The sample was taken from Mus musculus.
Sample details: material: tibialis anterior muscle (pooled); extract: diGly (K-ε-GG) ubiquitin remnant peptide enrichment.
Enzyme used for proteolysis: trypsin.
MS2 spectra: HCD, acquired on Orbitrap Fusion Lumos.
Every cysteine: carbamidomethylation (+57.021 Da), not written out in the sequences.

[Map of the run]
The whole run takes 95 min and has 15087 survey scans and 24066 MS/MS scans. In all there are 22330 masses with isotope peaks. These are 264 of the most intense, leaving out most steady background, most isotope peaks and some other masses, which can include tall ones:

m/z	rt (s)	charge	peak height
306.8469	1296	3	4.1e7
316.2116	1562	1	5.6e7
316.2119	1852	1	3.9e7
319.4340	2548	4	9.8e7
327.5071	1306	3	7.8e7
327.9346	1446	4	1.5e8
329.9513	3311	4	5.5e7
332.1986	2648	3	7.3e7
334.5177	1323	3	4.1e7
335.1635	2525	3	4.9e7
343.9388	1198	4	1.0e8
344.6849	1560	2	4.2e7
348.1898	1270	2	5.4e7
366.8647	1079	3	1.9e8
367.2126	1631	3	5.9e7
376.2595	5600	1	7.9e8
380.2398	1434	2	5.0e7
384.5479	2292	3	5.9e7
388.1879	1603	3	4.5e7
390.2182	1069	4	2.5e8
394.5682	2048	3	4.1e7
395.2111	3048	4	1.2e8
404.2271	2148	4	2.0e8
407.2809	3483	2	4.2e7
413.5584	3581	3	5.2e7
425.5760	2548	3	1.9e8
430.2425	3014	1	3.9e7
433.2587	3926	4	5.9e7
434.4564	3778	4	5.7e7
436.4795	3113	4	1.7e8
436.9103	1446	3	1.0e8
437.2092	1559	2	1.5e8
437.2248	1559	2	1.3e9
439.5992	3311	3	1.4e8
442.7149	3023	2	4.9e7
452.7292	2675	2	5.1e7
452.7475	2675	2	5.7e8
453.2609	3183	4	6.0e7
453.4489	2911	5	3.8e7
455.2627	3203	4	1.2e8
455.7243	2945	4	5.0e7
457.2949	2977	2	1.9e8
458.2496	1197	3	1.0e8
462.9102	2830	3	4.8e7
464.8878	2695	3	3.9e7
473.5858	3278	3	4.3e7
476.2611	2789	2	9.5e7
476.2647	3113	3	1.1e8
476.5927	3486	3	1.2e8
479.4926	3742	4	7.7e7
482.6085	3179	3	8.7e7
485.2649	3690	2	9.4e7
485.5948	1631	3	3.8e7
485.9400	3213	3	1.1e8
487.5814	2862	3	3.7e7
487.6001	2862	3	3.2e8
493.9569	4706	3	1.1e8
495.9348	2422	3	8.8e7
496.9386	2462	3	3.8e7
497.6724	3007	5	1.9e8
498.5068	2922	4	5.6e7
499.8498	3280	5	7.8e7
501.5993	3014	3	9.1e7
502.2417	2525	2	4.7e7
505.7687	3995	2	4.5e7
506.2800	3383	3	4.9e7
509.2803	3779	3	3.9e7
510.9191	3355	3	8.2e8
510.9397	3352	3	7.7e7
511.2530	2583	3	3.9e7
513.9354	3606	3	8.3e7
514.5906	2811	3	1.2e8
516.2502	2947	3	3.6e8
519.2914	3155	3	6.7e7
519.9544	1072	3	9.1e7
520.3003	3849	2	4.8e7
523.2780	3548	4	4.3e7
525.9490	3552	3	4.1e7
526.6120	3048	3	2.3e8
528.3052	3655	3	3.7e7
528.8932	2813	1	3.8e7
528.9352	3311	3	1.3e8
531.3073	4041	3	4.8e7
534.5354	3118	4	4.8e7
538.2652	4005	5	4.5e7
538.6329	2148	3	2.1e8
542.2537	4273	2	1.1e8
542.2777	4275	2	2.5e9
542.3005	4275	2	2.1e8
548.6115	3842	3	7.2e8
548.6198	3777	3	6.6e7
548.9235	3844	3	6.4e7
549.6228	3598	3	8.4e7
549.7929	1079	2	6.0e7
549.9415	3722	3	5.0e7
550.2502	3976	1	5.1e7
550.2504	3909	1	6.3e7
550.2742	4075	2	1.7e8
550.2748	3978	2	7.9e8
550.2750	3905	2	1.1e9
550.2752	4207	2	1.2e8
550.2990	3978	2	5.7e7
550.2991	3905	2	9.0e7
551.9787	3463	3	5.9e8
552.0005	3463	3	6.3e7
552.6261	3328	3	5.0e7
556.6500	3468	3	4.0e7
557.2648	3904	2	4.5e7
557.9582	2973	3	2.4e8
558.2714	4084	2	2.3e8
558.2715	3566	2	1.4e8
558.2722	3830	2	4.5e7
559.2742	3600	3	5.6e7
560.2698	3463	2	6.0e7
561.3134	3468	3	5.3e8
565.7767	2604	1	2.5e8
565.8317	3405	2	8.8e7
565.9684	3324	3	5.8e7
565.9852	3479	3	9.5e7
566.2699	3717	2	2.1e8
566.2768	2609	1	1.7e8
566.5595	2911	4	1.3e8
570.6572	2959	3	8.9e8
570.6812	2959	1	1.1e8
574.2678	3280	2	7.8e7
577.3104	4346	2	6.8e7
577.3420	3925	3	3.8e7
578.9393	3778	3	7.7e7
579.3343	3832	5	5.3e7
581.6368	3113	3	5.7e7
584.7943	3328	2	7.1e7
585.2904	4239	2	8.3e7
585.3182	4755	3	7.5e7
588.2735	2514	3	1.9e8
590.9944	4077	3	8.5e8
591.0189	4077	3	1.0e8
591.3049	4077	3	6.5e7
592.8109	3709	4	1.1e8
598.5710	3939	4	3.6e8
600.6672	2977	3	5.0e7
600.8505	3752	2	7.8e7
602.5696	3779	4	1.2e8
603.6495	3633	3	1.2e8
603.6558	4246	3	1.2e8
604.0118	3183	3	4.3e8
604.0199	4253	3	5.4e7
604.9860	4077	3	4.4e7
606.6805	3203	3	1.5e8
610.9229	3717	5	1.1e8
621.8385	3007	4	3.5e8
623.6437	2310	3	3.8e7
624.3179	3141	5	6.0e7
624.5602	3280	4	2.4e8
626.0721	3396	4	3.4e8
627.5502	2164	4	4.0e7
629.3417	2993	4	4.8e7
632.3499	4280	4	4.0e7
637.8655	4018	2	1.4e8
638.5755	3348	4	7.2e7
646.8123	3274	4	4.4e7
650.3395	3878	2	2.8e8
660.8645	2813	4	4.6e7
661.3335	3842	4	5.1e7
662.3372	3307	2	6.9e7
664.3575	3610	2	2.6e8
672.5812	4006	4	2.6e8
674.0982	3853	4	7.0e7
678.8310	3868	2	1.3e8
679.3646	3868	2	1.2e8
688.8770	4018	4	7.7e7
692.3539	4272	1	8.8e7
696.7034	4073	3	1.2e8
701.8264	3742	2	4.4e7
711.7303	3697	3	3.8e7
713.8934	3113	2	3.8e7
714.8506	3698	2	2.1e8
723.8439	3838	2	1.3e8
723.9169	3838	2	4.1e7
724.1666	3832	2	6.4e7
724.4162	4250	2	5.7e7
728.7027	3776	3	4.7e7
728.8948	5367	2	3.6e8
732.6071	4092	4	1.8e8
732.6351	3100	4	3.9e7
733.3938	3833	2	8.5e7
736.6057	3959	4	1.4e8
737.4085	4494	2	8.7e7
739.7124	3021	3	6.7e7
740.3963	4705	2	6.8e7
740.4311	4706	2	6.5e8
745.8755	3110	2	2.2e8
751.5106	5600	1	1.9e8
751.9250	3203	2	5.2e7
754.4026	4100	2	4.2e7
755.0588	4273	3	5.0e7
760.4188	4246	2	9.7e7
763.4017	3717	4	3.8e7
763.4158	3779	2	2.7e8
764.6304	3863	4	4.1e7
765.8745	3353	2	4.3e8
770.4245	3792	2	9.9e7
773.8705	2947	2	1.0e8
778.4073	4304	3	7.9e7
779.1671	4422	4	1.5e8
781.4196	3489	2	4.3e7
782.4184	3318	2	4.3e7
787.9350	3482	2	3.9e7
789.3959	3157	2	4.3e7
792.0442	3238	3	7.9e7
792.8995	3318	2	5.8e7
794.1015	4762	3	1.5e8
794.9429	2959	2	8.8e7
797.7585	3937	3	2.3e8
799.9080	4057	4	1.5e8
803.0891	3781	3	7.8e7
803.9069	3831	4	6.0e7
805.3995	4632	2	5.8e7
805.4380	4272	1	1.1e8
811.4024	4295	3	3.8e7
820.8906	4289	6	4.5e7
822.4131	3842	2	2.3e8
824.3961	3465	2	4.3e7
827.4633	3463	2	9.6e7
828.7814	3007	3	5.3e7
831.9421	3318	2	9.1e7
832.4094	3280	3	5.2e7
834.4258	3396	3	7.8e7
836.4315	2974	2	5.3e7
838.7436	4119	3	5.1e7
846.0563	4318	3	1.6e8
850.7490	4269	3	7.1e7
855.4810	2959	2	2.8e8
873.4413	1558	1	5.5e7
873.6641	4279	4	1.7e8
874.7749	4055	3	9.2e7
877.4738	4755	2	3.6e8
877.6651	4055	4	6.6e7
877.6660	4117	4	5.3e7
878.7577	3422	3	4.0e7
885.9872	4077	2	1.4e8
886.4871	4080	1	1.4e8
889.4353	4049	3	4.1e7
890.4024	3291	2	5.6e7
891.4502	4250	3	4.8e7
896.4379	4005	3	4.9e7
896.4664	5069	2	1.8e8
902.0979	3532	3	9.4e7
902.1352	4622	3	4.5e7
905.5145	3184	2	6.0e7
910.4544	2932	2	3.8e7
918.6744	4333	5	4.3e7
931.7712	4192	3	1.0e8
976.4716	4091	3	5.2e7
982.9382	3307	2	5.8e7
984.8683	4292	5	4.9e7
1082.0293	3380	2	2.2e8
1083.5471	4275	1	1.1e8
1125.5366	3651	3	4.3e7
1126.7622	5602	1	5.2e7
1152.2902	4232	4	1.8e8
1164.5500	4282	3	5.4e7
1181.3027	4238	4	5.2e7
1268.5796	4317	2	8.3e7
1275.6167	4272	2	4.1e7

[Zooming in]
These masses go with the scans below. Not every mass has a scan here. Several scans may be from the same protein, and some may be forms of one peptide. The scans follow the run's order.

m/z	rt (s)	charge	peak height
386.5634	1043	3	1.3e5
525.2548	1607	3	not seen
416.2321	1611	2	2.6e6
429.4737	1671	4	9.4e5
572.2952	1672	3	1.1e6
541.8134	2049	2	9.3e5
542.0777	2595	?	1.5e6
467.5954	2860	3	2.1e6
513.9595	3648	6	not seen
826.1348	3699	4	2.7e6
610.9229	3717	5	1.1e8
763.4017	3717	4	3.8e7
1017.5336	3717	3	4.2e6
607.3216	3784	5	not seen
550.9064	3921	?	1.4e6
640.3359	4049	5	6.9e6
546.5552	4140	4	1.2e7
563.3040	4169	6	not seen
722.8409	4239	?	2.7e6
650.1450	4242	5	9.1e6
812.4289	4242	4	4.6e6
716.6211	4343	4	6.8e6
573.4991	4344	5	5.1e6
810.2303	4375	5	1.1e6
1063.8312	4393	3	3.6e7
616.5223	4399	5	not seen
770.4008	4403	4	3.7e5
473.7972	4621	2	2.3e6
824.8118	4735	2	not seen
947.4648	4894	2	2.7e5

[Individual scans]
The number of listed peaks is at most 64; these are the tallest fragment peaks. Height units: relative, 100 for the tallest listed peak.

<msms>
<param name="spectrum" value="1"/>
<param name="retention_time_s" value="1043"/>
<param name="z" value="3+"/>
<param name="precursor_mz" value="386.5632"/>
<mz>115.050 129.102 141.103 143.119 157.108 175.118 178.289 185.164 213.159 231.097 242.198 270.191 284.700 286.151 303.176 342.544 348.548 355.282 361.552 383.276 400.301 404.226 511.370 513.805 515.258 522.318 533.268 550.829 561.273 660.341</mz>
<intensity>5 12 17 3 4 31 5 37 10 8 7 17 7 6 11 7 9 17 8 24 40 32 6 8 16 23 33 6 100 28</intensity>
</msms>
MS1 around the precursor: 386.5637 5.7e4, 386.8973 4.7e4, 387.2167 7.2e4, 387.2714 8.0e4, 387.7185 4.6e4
Interpretation: RIIK[GG]ETQR (confidence 0.99)
Source protein: Ubiquitin-conjugating enzyme E2 N (Ube2n, P61089)
Peak identities: y1 175.118, y2 303.176, y3 404.226, y4 533.268, b2 270.191, b3 383.276, y1-18 157.108, y2-17 286.151, y4-18 515.258, a2 242.198, a3 355.282

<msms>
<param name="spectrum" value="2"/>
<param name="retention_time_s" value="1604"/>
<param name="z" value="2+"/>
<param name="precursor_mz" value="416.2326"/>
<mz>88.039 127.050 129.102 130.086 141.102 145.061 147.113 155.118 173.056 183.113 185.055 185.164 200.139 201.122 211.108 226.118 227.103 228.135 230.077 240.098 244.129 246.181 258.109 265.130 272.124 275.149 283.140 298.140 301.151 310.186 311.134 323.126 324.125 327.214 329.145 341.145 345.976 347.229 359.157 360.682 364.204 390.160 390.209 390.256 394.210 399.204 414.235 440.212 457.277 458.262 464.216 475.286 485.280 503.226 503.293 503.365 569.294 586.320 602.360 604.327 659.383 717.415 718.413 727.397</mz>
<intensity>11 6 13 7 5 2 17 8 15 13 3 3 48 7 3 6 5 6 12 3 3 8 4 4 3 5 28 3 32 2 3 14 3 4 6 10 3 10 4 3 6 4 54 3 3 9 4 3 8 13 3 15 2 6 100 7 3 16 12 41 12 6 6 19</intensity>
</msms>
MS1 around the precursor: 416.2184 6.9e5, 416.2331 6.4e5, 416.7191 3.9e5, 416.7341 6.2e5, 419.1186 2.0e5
Interpretation: NLEQTVK (confidence 0.99)
Source protein: Myosin-1 (Myh1, Q5SX40) (or a close relative)
Peak identities: y1 147.113, y2 246.181, y3 347.229, y4 475.286, y5 604.327, y6 717.415, b2 228.135, y1-18 129.102, y1-17 130.086, y4-18 457.277, y4-17 458.262, y5-18 586.320, b2-17 211.108, a2 200.139, internal EQT-18 341.145, internal EQT 359.157

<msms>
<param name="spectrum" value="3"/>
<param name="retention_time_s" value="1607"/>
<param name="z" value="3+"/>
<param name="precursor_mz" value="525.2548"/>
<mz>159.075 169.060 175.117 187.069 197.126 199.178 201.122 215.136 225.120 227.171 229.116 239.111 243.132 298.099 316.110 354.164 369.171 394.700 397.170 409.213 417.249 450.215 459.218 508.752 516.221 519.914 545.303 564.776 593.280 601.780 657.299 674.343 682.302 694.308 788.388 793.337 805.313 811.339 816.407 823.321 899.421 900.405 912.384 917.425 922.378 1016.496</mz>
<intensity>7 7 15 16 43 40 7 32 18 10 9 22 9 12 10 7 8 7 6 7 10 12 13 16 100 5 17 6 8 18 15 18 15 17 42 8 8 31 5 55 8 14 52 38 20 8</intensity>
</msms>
Interpretation: ELEGEVENEQK[GG]R (confidence 0.99)
Source protein: Myosin-1 (Myh1, Q5SX40) (or a close relative)
Peak identities: y1 175.117, y2 417.249, y3 545.303, y4 674.343, y5 788.388, y5^2 394.700, y6 917.425, y6^2 459.218, y7 1016.496, y7^2 508.752, y9^2 601.780, b2 243.132, b6 657.299, y6-18 899.421, y6-17 900.405, y6-18^2 450.215, y9-17^2 593.280, b2-18 225.120, b3-18 354.164, a2 215.136, internal EGE-18 298.099, internal EGE 316.110

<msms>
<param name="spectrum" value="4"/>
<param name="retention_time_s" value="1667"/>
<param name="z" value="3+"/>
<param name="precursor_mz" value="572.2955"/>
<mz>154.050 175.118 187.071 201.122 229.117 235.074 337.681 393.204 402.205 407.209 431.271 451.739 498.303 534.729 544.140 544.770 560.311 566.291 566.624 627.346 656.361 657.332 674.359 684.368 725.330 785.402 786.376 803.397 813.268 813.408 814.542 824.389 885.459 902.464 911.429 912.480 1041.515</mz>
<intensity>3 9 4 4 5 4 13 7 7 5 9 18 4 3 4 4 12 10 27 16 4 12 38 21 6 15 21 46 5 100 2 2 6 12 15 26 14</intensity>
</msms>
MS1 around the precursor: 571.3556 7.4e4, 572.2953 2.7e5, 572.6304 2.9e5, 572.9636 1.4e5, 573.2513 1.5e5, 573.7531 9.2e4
Interpretation: VRELEGEVENEQKR (confidence 0.98)
Source protein: Myosin-1 (Myh1, Q5SX40) (or a close relative)
Peak identities: y1 175.118, y3 431.271, y4 560.311, y5 674.359, y5^2 337.681, y6 803.397, y6^2 402.205, y7 902.464, y7^2 451.739, y9^2 544.770, b4 498.303, b5 627.346, b6 684.368, b7 813.408, b7^2 407.209, b8 912.480, b9 1041.515, y5-17 657.332, y6-18 785.402, y6-17 786.376, y6-18^2 393.204, p-18^3 566.291, p-17^3 566.624, internal EG 187.071, internal EV-28 201.122, internal EV 229.117

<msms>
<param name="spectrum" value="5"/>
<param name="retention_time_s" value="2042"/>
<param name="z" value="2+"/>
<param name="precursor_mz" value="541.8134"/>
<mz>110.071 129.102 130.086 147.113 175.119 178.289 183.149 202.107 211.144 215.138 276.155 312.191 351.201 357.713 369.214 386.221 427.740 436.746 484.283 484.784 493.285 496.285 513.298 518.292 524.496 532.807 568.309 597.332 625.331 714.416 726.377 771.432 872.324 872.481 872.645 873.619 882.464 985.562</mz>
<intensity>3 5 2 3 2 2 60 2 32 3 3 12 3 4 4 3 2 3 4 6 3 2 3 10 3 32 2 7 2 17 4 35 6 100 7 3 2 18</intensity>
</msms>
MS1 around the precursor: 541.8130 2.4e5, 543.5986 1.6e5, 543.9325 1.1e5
Interpretation: IPKEPK[GG]EK (confidence 0.75) / PIKEPK[GG]EK (confidence 0.15)
Source protein: Chromodomain-helicase-DNA-binding protein 7 (Chd7, A2AJK6), if the peptide is right
Peak identities for the first candidate: y1 147.113, y2 276.155, y3 518.292, y6 872.481, y6^2 436.746, b2 211.144, y1-18 129.102, y1-17 130.086, y4-18 597.332, y5-18 726.377, y6-18^2 427.740, a2 183.149, p-18^2 532.807

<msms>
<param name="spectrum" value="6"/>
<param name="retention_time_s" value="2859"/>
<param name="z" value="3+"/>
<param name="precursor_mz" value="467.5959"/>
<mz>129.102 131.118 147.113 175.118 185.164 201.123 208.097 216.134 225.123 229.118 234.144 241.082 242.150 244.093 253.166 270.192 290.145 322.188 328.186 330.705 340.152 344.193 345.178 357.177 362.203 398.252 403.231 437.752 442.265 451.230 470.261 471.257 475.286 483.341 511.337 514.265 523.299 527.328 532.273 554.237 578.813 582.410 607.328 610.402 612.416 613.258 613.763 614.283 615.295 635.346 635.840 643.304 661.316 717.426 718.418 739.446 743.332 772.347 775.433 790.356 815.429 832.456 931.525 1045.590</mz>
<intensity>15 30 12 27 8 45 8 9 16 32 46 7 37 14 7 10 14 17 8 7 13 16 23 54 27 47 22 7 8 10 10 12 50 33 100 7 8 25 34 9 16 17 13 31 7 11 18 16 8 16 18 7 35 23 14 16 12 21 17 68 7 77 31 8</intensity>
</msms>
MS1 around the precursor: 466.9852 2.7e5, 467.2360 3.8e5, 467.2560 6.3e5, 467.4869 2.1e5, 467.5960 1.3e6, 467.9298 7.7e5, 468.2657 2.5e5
Interpretation: LQDLVDK[GG]LQSK (confidence 0.99)
Source protein: Myosin-1 (Myh1, Q5SX40)
Peak identities: y1 147.113, y2 234.144, y3 362.203, y4 475.286, y5 717.426, y6 832.456, y7 931.525, b2 242.150, b3 357.177, b4 470.261, y1-18 129.102, y2-18 216.134, y3-18 344.193, y3-17 345.178, y6-17 815.429, y10-18^2 635.346, y10-17^2 635.840, b2-17 225.123, b3-17 340.152, a4 442.265, internal DLV 328.186, internal DK[GG]L 471.257
Another precursor seems to contribute: RIQLVEEELDR/3 at m/z 467.26, with y1 175.118, b2 270.192, y2 290.145, b3 398.252, y3 403.231, b4 511.337, y4 532.273, b5 610.402, y5 661.316, b6 739.446, y6 790.356

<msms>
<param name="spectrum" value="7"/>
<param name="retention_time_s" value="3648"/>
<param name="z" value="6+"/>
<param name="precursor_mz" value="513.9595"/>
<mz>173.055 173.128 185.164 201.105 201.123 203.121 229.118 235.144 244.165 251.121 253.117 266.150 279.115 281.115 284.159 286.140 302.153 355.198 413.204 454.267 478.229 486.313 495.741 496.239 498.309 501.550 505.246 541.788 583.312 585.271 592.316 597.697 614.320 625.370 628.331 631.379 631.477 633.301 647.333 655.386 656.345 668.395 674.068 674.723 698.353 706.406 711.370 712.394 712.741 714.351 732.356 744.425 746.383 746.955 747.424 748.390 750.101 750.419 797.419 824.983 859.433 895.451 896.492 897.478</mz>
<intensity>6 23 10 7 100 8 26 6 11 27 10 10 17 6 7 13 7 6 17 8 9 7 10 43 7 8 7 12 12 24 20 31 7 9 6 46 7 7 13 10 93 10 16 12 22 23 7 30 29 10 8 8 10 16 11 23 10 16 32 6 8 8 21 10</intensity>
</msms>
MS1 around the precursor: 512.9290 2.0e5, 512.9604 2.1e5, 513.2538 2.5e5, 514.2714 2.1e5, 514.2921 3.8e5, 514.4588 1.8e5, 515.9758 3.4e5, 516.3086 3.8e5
Interpretation: unknown

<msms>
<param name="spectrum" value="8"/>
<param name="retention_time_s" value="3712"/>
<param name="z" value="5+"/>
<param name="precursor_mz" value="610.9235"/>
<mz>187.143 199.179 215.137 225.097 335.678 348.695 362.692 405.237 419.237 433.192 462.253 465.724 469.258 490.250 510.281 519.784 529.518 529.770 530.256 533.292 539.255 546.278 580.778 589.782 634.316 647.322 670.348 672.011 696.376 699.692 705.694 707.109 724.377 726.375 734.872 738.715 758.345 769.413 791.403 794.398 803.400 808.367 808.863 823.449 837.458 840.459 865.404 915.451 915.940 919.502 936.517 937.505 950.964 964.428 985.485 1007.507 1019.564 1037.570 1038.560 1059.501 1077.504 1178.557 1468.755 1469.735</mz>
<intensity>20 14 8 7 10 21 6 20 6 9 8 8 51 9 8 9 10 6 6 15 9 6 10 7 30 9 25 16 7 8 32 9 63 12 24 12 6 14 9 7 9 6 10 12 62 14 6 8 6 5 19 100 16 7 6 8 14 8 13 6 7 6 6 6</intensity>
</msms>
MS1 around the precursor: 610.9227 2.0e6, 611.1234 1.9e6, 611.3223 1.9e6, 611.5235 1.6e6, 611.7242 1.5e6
Interpretation: LLSHCLLVTLASHHPADFTPAVHASLDK (confidence 0.99)
Source protein: Hemoglobin subunit alpha (Hba, P01942) (or a close relative)
Peak identities: y4 462.253, y5 533.292, y6 670.348, y6^2 335.678, y7 769.413, y8 840.459, y9 937.505, y9^2 469.258, y10 1038.560, y10^2 519.784, y14 1468.755, y14^2 734.872, y14^3 490.250, y15^2 803.400, y17^2 915.451, y18^2 950.964, y18^3 634.316, y19^2 1007.507, y19^3 672.011, y20^3 705.694, y21^3 738.715, b6 724.377, b6^2 362.692, b7 837.458, b7^2 419.237, b8 936.517, b9 1037.570, y9-18 919.502, y14-17^2 726.375, y15-18^2 794.398, b9-18 1019.564, b9-18^2 510.281, a2 199.179, internal TL-28 187.143, internal TL 215.137, internal SH 225.097, internal ASHH 433.192

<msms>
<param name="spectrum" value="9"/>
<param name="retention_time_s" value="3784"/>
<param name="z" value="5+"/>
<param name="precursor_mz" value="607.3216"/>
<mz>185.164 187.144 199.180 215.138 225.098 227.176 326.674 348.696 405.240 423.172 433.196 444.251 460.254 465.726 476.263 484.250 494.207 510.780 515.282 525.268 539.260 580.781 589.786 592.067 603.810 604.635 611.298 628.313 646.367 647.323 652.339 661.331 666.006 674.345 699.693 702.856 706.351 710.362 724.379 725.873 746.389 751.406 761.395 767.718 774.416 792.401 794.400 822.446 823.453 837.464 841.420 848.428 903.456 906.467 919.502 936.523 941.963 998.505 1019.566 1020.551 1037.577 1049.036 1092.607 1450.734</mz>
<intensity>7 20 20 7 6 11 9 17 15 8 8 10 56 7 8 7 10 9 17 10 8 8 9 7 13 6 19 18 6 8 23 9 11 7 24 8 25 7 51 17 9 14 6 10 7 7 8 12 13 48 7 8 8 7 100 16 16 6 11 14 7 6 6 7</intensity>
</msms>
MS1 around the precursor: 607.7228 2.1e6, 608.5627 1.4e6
Relative to scan 8, this peptide measures about 18.01 Da lighter. The peaks in common include that scan's b6, b7, b8 and b9. Shifted by that mass, divided by the ion's charge: that scan's y4 to 444.251, y5 to 515.282, y6 to 652.339, y6^2 to 326.674, y7 to 751.406.
Interpretation: LLSHCLLVTLASHHPADFTPAVHASLD[Dehydrated]K (confidence 0.55) / LLSHCLLVTLASHHPADFTPAVHAS[Dehydrated]LDK (confidence 0.30)
Source protein: Hemoglobin subunit alpha (Hba, P01942) (or a close relative)
Peak identities for the first candidate: y4 444.251, y5 515.282, y6 652.339, y6^2 326.674, y7 751.406, y8 822.446, y9 919.502, y9^2 460.254, y10 1020.551, y10^2 510.780, y14 1450.734, y14^2 725.873, y14^3 484.250, y15^2 794.400, y17^3 604.635, y18^2 941.963, y18^3 628.313, y19^2 998.505, y19^3 666.006, y20^2 1049.036, y20^3 699.693, b2 227.176, b5 611.298, b6 724.379, b7 837.464, b8 936.523, b9 1037.577, b21^3 761.395, b9-18 1019.566, a2 199.180, internal TL-28 187.144, internal TL 215.138, internal SH 225.098, internal ASHH 433.196, internal PAVHA 476.263

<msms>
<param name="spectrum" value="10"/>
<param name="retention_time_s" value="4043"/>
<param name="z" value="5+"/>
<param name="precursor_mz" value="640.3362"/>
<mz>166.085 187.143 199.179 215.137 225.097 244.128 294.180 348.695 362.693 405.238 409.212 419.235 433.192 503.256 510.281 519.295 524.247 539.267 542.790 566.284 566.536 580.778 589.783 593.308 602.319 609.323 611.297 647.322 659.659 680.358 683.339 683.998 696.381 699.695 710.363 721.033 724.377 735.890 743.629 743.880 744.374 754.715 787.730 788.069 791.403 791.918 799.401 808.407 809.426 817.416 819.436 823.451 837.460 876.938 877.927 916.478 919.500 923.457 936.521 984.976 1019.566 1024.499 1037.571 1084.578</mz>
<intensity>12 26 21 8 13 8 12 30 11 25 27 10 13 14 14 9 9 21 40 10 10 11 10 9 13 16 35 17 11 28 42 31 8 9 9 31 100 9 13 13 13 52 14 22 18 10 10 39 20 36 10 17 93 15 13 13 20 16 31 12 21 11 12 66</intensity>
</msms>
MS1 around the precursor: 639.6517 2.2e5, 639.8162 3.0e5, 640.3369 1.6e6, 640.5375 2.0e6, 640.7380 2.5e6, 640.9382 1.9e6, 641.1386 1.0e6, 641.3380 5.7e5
Against scan 8, the neutral mass is about 147.06 Da heavier. The peaks in common include scan 8's b6, b6^2, b7, b7^2, b8 and b9. Moved by the same mass: scan 8's y4 to 609.323 (y5 here), y5 to 680.358 (y6 here), y6 to 817.416 (y7 here), y7 to 916.478 (y8 here), y9 to 1084.578 (y10 here).
Interpretation: LLSHCLLVTLASHHPADFTPAVHASLDKF (confidence 0.99)
Source protein: Hemoglobin subunit alpha (Hba, P01942) (or a close relative)
Peak identities: y1 166.085, y2 294.180, y3 409.212, y5 609.323, y6 680.358, y7 817.416, y8 916.478, y10 1084.578, y10^2 542.790, y11^2 593.308, y15^2 808.407, y15^3 539.267, y16^2 876.938, y18^3 659.659, y19^2 1024.499, y19^3 683.339, y20^3 721.033, y21^3 754.715, y22^3 787.730, b5 611.297, b6 724.377, b6^2 362.693, b7 837.460, b7^2 419.235, b8 936.521, b9 1037.571, b9^2 519.295, b14^2 791.918, y7-18 799.401, b9-18 1019.566, b9-18^2 510.281, a2 199.179, a6 696.381, internal TL-28 187.143, internal TL 215.137, internal SH 225.097, internal DK 244.128, internal ASHH 433.192, y22^3 isotope 788.069

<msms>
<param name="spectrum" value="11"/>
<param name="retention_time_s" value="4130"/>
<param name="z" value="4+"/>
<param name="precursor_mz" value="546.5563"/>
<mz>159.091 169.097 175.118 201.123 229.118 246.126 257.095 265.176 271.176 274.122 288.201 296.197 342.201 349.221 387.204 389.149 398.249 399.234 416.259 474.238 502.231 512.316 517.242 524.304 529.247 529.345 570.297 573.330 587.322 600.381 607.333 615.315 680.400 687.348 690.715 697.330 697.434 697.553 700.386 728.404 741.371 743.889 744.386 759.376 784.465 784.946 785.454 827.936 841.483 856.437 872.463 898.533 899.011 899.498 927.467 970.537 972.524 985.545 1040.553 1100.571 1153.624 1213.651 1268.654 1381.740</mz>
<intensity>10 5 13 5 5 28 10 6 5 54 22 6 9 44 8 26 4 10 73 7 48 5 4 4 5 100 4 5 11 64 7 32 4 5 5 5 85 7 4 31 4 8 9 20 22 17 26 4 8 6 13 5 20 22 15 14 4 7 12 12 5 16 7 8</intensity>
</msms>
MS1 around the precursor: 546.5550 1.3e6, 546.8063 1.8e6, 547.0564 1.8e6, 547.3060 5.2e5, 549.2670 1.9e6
Interpretation: ICLDILK[GG]DKWSPALQIR (confidence 0.55) / ICLDILKDK[GG]WSPALQIR (confidence 0.40)
Source protein: Ubiquitin-conjugating enzyme E2 N (Ube2n, P61089)
Peak identities for the first candidate: y1 175.118, y2 288.201, y3 416.259, y4 529.345, y4^2 265.176, y5 600.381, y6 697.434, y6^2 349.221, y7 784.465, y12^2 784.946, y13^2 841.483, y14^2 899.011, y16^3 690.715, b2 274.122, b3 387.204, b4 502.231, b5 615.315, b6 728.404, b7 970.537, b9 1213.651, b9^2 607.333, b11^2 743.889, b13^2 827.936, y2-17 271.176, y3-18 398.249, y3-17 399.234, y4-17 512.316, y6-17 680.400, b10-18 1381.740, a2 246.126, a4 474.238, a5 587.322, internal PA 169.097, internal LD-28 201.123, internal LD 229.118, internal LDI 342.201, internal CLD 389.149, internal DKWS 517.242, imm W 159.091, b11^2 isotope 744.386, y12^2 isotope 785.454

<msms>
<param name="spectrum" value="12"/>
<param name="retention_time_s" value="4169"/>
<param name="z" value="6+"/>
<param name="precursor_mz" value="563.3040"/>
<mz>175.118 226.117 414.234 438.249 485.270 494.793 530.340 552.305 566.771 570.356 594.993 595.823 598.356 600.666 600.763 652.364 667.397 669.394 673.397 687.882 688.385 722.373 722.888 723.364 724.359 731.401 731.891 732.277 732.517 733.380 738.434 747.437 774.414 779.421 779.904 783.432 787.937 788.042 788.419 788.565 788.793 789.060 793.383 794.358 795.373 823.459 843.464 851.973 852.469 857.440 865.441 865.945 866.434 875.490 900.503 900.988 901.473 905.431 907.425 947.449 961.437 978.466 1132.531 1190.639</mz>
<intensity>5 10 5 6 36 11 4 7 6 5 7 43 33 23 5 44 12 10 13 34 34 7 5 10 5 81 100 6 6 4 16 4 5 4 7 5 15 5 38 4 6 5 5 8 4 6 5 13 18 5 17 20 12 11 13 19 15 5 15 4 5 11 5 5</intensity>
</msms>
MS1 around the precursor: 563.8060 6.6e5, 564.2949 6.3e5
Interpretation: KVADALANAAGHLDDLPGALSALSDLHAHK[GG]LR (confidence 0.99)
Source protein: a variant or close relative of Hemoglobin subunit alpha (Hba, P01942)
Peak identities: y1 175.118, y3 530.340, y4 667.397, y5 738.434, y6 875.490, y6^2 438.249, y7^2 494.793, y8^2 552.305, y9 1190.639, y9^2 595.823, y10^2 652.364, y11^2 687.882, y12^2 731.401, y13^2 787.937, y14^2 823.459, y15^2 851.973, y16^2 900.503, y16^3 600.666, b4 414.234, b5 485.270, b6 598.356, b7 669.394, b8 783.432, b16^2 788.419, b18^2 865.441, y12-17^2 722.888, y13-17^2 779.421, y15-17^2 843.464, b15-17^2 723.364, b16-17^2 779.904, a6 570.356, internal PGA 226.117, y11^2 isotope 688.385, y15^2 isotope 852.469, b18^2 isotope 865.945

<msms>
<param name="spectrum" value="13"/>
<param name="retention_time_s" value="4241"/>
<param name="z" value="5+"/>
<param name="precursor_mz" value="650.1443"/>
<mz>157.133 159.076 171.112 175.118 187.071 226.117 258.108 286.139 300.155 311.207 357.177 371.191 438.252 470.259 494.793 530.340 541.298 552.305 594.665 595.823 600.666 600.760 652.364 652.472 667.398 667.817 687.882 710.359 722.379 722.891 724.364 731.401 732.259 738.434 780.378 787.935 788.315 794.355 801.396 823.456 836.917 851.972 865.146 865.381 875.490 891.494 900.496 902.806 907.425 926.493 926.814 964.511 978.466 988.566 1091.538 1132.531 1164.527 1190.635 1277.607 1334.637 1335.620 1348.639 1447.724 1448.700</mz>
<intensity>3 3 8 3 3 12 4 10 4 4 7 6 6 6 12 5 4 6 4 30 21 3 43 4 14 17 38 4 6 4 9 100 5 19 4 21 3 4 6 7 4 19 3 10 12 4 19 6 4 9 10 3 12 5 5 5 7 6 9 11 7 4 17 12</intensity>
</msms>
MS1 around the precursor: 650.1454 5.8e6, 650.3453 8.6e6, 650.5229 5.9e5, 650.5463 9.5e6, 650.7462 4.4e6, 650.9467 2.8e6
Relative to scan 12, the neutral mass is about 128.10 Da lighter. Recurring here: that scan's y10^2, y11^2, y12^2, y13^2, y14^2, y15^2, y16^2 and y16^3. Shifted by that mass, divided by the ion's charge: that scan's b4 to 286.139 (b3 here), b5 to 357.177 (b4 here), b6 to 470.259 (b5 here), b7 to 541.298 (b6 here), b16^2 to 724.364 (b15^2 here).
Interpretation: VADALANAAGHLDDLPGALSALSDLHAHK[GG]LR (confidence 0.99)
Source protein: a variant or close relative of Hemoglobin subunit alpha (Hba, P01942)
Peak identities: y1 175.118, y3 530.340, y4 667.398, y5 738.434, y6 875.490, y6^2 438.252, y7 988.566, y7^2 494.793, y8^2 552.305, y9 1190.635, y9^2 595.823, y10^2 652.364, y11^2 687.882, y12^2 731.401, y13^2 787.935, y14^2 823.456, y15^2 851.972, y16^2 900.496, y16^3 600.666, y25^3 902.806, y26^3 926.493, b2 171.112, b3 286.139, b4 357.177, b5 470.259, b6 541.298, b14 1334.637, b14^2 667.817, b15 1447.724, b15^2 724.364, b17^2 801.396, b18^2 836.917, y12-17^2 722.891, y16-18^2 891.494, b9-17 780.378, internal SA 159.076, internal AD 187.071, internal PGA 226.117, internal ADA 258.108, internal DAL 300.155, internal ADAL 371.191

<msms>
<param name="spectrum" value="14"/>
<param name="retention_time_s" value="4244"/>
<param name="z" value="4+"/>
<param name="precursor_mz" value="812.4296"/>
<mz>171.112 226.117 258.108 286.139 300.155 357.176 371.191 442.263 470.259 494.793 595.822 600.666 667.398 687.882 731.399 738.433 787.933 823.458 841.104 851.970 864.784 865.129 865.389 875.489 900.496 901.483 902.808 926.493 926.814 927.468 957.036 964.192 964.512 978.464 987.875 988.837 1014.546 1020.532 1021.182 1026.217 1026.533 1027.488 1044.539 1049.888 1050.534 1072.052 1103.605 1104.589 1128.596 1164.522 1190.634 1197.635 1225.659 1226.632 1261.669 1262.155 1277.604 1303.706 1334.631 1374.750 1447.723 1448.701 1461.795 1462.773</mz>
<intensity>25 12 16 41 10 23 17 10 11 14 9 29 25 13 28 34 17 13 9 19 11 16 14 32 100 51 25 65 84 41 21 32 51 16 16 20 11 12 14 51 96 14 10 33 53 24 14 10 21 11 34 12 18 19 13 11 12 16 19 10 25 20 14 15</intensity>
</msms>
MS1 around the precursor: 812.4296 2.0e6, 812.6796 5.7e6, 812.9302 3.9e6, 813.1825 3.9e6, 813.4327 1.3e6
The same neutral mass as scan 13, in a different charge state and at about the same time. Shared peaks include that scan's y12^2, y13^2, y14^2, y15^2, y16^2, y16^3, y25^3 and y26^3.
Interpretation: VADALANAAGHLDDLPGALSALSDLHAHK[GG]LR (confidence 0.99)
Source protein: a variant or close relative of Hemoglobin subunit alpha (Hba, P01942)
Peak identities: y4 667.398, y5 738.433, y6 875.489, y7^2 494.793, y8 1103.605, y9 1190.634, y9^2 595.822, y10 1303.706, y11 1374.750, y11^2 687.882, y12 1461.795, y12^2 731.399, y13^2 787.933, y14^2 823.458, y15^2 851.970, y16^2 900.496, y16^3 600.666, y17^2 957.036, y18^2 1014.546, y19^2 1072.052, y20^2 1128.596, y22^2 1225.659, y23^3 841.104, y24^3 864.784, y25^3 902.808, y26^3 926.493, y27^3 964.192, y28^3 987.875, y29^3 1026.217, y30^3 1049.888, b2 171.112, b3 286.139, b4 357.176, b5 470.259, b12 1104.589, b14 1334.631, b15 1447.723, b22-17^2 1020.532, a5 442.263, internal PGA 226.117, internal ADA 258.108, internal DAL 300.155, internal ADAL 371.191

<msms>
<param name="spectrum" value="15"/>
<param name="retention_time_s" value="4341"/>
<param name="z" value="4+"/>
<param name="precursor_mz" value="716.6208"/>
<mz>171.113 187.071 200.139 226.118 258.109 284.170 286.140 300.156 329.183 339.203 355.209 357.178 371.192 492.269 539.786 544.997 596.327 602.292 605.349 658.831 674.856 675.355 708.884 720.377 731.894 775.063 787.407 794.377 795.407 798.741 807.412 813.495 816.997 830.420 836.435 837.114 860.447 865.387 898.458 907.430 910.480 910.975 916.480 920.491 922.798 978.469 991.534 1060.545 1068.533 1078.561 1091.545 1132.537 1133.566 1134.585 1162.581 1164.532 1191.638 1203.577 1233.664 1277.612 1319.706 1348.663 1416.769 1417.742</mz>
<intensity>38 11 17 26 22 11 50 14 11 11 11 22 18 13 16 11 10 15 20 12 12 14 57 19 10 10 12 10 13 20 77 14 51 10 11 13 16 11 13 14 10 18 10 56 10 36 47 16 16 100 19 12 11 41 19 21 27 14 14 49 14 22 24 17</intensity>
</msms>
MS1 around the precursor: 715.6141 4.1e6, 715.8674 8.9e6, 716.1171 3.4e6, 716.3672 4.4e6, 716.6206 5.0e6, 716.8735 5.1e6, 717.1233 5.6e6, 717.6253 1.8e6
Compared with scan 13, the neutral mass is about 383.23 Da lighter. Recurring here: that scan's b2, b3 and b4. Moved by the same mass: that scan's y4 to 284.170 (y2 here), y5 to 355.209 (y3 here), y6 to 492.269 (y4 here), y7 to 605.349 (y5 here), y9 to 807.412 (y7 here).
Interpretation: VADALANAAGHLDDLPGALSALSDLHAHK (confidence 0.99)
Source protein: a variant or close relative of Hemoglobin subunit alpha (Hba, P01942)
Peak identities: y2 284.170, y3 355.209, y4 492.269, y5 605.349, y6 720.377, y7 807.412, y8 920.491, y9 991.534, y10 1078.561, y10^2 539.786, y11 1191.638, y11^2 596.327, y13 1319.706, y14 1416.769, y14^2 708.884, y23^3 775.063, y24^3 798.741, y25^3 836.435, y27^3 898.458, b2 171.113, b3 286.140, b4 357.178, y10-18 1060.545, a4 329.183, internal AD 187.071, internal PGA 226.118, internal ADA 258.109, internal DAL 300.156, internal LPGA 339.203, internal ADAL 371.192

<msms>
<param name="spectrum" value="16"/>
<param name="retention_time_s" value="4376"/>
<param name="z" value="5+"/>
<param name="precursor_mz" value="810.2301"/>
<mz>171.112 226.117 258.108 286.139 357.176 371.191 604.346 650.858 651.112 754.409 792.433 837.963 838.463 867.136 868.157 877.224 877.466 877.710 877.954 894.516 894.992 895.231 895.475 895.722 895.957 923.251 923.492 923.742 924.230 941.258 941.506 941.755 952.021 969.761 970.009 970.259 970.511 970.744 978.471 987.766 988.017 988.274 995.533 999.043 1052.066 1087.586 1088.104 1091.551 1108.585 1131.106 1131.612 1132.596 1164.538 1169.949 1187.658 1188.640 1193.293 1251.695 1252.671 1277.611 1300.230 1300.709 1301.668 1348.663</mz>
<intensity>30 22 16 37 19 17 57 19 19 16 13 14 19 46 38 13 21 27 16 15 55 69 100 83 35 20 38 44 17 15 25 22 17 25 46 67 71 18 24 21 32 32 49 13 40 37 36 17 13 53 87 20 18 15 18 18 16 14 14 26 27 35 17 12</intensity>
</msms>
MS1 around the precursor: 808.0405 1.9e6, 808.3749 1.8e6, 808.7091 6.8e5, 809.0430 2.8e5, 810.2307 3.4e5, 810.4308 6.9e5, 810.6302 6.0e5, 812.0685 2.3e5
Interpretation: VADALANAAGHLDDLPGALSALSDLHAHK[GG]LRVDPVNFK at M+1 (confidence 0.85)
Source protein: a variant or close relative of Hemoglobin subunit alpha (Hba, P01942)
Peak identities: y5 604.346, y13^2 837.963, y14^2 894.516, y15^2 952.021, y16^2 995.533, y17^2 1052.066, y18^2 1087.586, y19^2 1131.106, y19^3 754.409, y20^2 1187.658, y22^2 1251.695, y23^2 1300.230, y23^3 867.136, b2 171.112, b3 286.139, b4 357.176, internal PGA 226.117, internal ADA 258.108, internal ADAL 371.191, y13^2 isotope 838.463, y19^2 isotope 1131.612

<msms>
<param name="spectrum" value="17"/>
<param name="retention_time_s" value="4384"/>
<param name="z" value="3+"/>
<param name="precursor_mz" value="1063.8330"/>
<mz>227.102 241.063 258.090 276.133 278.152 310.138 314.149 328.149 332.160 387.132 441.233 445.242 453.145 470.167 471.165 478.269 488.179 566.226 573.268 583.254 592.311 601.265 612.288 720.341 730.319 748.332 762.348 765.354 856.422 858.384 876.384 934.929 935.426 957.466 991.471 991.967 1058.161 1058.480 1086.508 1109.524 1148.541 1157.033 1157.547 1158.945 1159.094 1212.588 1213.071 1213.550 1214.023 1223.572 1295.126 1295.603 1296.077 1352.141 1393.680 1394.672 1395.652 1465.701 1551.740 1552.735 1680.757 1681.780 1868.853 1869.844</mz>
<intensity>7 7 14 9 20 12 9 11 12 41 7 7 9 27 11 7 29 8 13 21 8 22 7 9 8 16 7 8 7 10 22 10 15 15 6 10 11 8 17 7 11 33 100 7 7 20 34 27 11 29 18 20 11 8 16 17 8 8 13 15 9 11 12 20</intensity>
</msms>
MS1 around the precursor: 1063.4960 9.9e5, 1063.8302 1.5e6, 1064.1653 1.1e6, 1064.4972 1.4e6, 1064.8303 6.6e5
Interpretation: not identified
Some peaks fit a peptide that may have been co-isolated: CPETLFQPSFIGMESAGIHETTYNSIMK/3 at m/z 1063.50, with b2 258.090, y2 278.152, b3 387.132, y4 478.269, b4 488.179, y5 592.311, b5 601.265, b6 748.332, y7 856.422, y8 957.466, y9 1086.508, y10 1223.572, y12 1393.680, y14 1551.740, y17 1868.853

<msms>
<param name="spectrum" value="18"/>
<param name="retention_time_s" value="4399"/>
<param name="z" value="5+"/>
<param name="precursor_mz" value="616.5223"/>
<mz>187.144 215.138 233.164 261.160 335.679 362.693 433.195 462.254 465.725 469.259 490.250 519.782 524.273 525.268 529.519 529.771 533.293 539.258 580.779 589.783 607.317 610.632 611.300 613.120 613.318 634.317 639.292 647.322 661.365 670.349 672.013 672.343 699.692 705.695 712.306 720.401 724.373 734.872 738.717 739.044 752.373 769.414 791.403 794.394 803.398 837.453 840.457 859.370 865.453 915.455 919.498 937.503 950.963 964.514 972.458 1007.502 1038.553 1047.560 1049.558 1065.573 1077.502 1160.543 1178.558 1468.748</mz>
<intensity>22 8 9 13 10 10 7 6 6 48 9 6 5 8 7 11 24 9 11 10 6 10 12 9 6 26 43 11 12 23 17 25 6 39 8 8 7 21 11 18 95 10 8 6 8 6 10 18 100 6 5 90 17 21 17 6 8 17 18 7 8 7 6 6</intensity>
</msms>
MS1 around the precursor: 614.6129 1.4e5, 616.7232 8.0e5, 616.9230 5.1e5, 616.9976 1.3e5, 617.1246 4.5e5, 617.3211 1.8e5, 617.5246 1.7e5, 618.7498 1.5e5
Relative to scan 8, this peptide measures about 27.99 Da heavier. Recurring here: that scan's y15^2, y17^2, y18^2, y18^3, y19^2, y19^3, y20^3 and y21^3. Moved by the same mass: scan 8's b6 to 752.373, b7 to 865.453, b8 to 964.514, b9 to 1065.573.
Interpretation: [Formyl]-LLSHCLLVTLASHHPADFTPAVHASLDK (confidence 0.85)
Source protein: Hemoglobin subunit alpha (Hba, P01942) (or a close relative)
Peak identities: y4 462.254, y5 533.293, y6 670.349, y6^2 335.679, y7 769.414, y8 840.457, y9 937.503, y9^2 469.259, y10 1038.553, y10^2 519.782, y14 1468.748, y14^2 734.872, y14^3 490.250, y15^2 803.398, y17^2 915.455, y17^3 610.632, y18^2 950.963, y18^3 634.317, y19^2 1007.502, y19^3 672.013, y20^3 705.695, y21^3 738.717, b5 639.292, b6 752.373, b7 865.453, b8 964.514, b9 1065.573, y9-18 919.498, y15-18^2 794.394, b9-18 1047.560, a6 724.373, p-17^5 613.120, internal TL-28 187.144, internal TL 215.138, internal ASHH 433.195, p-17^5 isotope 613.318, y19^3 isotope 672.343

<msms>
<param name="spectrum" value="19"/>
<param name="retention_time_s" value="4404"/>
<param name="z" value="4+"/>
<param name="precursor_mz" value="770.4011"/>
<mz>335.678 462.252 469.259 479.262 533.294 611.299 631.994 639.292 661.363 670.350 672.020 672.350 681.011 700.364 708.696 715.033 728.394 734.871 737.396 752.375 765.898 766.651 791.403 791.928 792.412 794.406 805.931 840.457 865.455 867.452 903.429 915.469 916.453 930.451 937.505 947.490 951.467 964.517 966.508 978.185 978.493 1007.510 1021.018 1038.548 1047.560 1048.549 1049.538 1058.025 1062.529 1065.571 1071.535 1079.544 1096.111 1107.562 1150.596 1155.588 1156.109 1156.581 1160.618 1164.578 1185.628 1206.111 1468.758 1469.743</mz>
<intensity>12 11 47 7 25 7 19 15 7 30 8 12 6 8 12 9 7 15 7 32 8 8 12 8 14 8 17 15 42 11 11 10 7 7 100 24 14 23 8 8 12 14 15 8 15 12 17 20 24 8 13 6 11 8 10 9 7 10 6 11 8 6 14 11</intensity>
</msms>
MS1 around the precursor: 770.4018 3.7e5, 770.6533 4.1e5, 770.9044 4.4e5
Same neutral mass as scan 18, in a different charge state and at about the same time. The peaks in common include scan 18's y8, y9, y9^2, y10, y14, y14^2, y19^2 and y19^3.
Interpretation: [Formyl]-LLSHCLLVTLASHHPADFTPAVHASLDK (confidence 0.80)
Source protein: Hemoglobin subunit alpha (Hba, P01942) (or a close relative), if the peptide is right
Peak identities: y4 462.252, y5 533.294, y6 670.350, y6^2 335.678, y8 840.457, y9 937.505, y9^2 469.259, y10 1038.548, y11 1185.628, y14 1468.758, y14^2 734.871, y19^2 1007.510, y19^3 672.020, y20^2 1058.025, y21^2 1107.562, y24^3 867.452, b4 479.262, b5 639.292, b6 752.375, b7 865.455, b8 964.517, b9 1065.571, b13^2 737.396, b14^2 805.931, b17^2 947.490, b17^3 631.994, b18^2 1021.018, b18^3 681.011, b19^2 1071.535, b21^2 1155.588, y15-18^2 794.406, y20-17^2 1049.538, b9-18 1047.560, b13-18^2 728.394, b19-18^2 1062.529, a5 611.299, p-18^4 765.898, y19^3 isotope 672.350

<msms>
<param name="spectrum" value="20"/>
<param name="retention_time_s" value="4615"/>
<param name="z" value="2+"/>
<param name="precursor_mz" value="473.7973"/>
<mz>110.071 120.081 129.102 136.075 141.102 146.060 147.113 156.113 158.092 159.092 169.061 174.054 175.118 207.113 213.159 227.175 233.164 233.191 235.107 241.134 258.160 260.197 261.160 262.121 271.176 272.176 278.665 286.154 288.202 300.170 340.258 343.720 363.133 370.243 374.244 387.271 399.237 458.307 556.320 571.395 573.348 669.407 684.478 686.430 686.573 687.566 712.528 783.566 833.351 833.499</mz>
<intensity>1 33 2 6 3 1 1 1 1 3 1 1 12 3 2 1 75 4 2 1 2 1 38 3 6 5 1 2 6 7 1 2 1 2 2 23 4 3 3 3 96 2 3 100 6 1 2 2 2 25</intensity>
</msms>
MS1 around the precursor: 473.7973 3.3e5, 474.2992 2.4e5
Interpretation: LFIWVLR (confidence 0.99)
Source protein: GDP-L-fucose synthase (Gfus, P23591)
Peak identities: y1 175.118, y2 288.202, y3 387.271, y4 573.348, y5 686.430, y5^2 343.720, y6 833.499, b2 261.160, b3 374.244, y1-17 158.092, y2-17 271.176, y3-17 370.243, y4-17 556.320, y4-17^2 278.665, y5-17 669.407, a2 233.164, internal VL 213.159, internal WV-28 258.160, internal IW-28 272.176, internal WV 286.154, internal IW 300.170, internal IWV 399.237, imm F 120.081, imm W 159.092

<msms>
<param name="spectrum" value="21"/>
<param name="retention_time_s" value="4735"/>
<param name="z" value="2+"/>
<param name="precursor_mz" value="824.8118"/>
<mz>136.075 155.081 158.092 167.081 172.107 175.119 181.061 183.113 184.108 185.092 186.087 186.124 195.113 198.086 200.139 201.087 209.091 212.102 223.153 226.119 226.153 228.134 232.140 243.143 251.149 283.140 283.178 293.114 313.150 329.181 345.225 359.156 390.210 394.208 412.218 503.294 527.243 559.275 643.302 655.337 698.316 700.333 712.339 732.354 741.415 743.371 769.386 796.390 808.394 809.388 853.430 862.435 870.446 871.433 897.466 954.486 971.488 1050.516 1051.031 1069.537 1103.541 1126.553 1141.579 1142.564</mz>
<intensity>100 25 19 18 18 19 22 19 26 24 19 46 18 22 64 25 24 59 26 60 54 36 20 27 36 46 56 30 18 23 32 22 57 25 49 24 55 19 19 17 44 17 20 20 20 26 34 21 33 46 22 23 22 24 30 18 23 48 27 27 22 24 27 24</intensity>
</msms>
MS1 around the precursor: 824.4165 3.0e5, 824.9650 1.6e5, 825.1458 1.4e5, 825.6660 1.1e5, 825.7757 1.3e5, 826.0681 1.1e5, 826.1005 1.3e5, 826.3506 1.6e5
Interpretation: no peptide assigned

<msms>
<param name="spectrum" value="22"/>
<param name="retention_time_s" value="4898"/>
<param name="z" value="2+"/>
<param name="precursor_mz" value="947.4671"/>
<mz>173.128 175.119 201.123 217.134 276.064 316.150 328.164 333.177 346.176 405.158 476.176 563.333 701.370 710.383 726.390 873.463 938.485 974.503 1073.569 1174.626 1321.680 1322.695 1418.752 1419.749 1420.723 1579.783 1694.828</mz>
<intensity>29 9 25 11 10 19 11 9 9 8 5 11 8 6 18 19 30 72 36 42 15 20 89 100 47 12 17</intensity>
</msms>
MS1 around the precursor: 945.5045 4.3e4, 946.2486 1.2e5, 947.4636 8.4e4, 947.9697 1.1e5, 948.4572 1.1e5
Interpretation: TVDCPFTVTFYGALFR (confidence 0.99)
Source protein: Dual specificity mitogen-activated protein kinase kinase 6 (Map2k6, P70236)
Peak identities: y1 175.119, y5 563.333, y6 726.390, y7 873.463, y8 974.503, y9 1073.569, y10 1174.626, y11 1321.680, y12 1418.752, b2 201.123, b3 316.150, b4 476.176, y12-17^2 701.370, a2 173.128, internal DC 276.064, internal PFT-18 328.164, internal PFT 346.176, internal CPF 405.158, y12 isotope 1419.749

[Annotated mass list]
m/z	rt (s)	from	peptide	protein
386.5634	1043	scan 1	RIIK[GG]ETQR	Ube2n
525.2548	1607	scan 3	ELEGEVENEQK[GG]R	Myh1 (or a close relative)
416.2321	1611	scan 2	NLEQTVK	Myh1 (or a close relative)
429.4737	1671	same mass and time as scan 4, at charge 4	VRELEGEVENEQKR	Myh1 (or a close relative)
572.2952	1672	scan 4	VRELEGEVENEQKR	Myh1 (or a close relative)
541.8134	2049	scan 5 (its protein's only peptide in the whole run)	IPKEPK[GG]EK (uncertain)	Chd7, if the peptide is right (rests on one peptide)
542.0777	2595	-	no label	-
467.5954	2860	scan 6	LQDLVDK[GG]LQSK	Myh1
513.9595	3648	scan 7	no label	-
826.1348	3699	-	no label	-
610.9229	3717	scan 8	LLSHCLLVTLASHHPADFTPAVHASLDK	Hba (or a close relative)
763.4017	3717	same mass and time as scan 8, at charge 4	LLSHCLLVTLASHHPADFTPAVHASLDK	Hba (or a close relative)
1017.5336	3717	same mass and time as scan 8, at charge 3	LLSHCLLVTLASHHPADFTPAVHASLDK	Hba (or a close relative)
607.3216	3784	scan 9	LLSHCLLVTLASHHPADFTPAVHASLD[Dehydrated]K (site uncertain)	Hba (or a close relative)
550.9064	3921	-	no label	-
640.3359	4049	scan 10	LLSHCLLVTLASHHPADFTPAVHASLDKF	Hba (or a close relative)
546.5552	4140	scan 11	ICLDILK[GG]DKWSPALQIR (site uncertain)	Ube2n
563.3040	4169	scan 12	KVADALANAAGHLDDLPGALSALSDLHAHK[GG]LR	a variant or close relative of Hba
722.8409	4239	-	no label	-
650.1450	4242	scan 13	VADALANAAGHLDDLPGALSALSDLHAHK[GG]LR	a variant or close relative of Hba
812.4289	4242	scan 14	VADALANAAGHLDDLPGALSALSDLHAHK[GG]LR	a variant or close relative of Hba
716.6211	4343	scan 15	VADALANAAGHLDDLPGALSALSDLHAHK	a variant or close relative of Hba
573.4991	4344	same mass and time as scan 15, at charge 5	VADALANAAGHLDDLPGALSALSDLHAHK	a variant or close relative of Hba
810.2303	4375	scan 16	VADALANAAGHLDDLPGALSALSDLHAHK[GG]LRVDPVNFK at M+1	a variant or close relative of Hba
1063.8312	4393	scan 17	no label	-
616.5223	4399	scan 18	[Formyl]-LLSHCLLVTLASHHPADFTPAVHASLDK	Hba (or a close relative)
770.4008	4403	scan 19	[Formyl]-LLSHCLLVTLASHHPADFTPAVHASLDK (uncertain)	Hba (or a close relative), if the peptide is right
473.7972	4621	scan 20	LFIWVLR	Gfus
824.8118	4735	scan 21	no label	-
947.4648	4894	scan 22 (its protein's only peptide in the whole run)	TVDCPFTVTFYGALFR	Map2k6 (rests on one peptide)

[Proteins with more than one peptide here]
- Scans 1 and 11: 2 peptides of Ubiquitin-conjugating enzyme E2 N (Ube2n, P61089). These scans cover residues 7-14 and 86-102 of its 152 residues.
- Scans 2, 3, 4 and 6: 4 peptides of Myosin-1 (Myh1, Q5SX40). These scans cover residues 1792-1798, 1826-1839 and 1871-1881 of its 1942 residues. 3 of the peptides could also come from a close relative.
- Scans 8, 9, 10, 12, 13, 14, 15, 16 and 18: 6 peptides of Hemoglobin subunit alpha (Hba, P01942) or of its close relatives. Scan 19 may belong here too.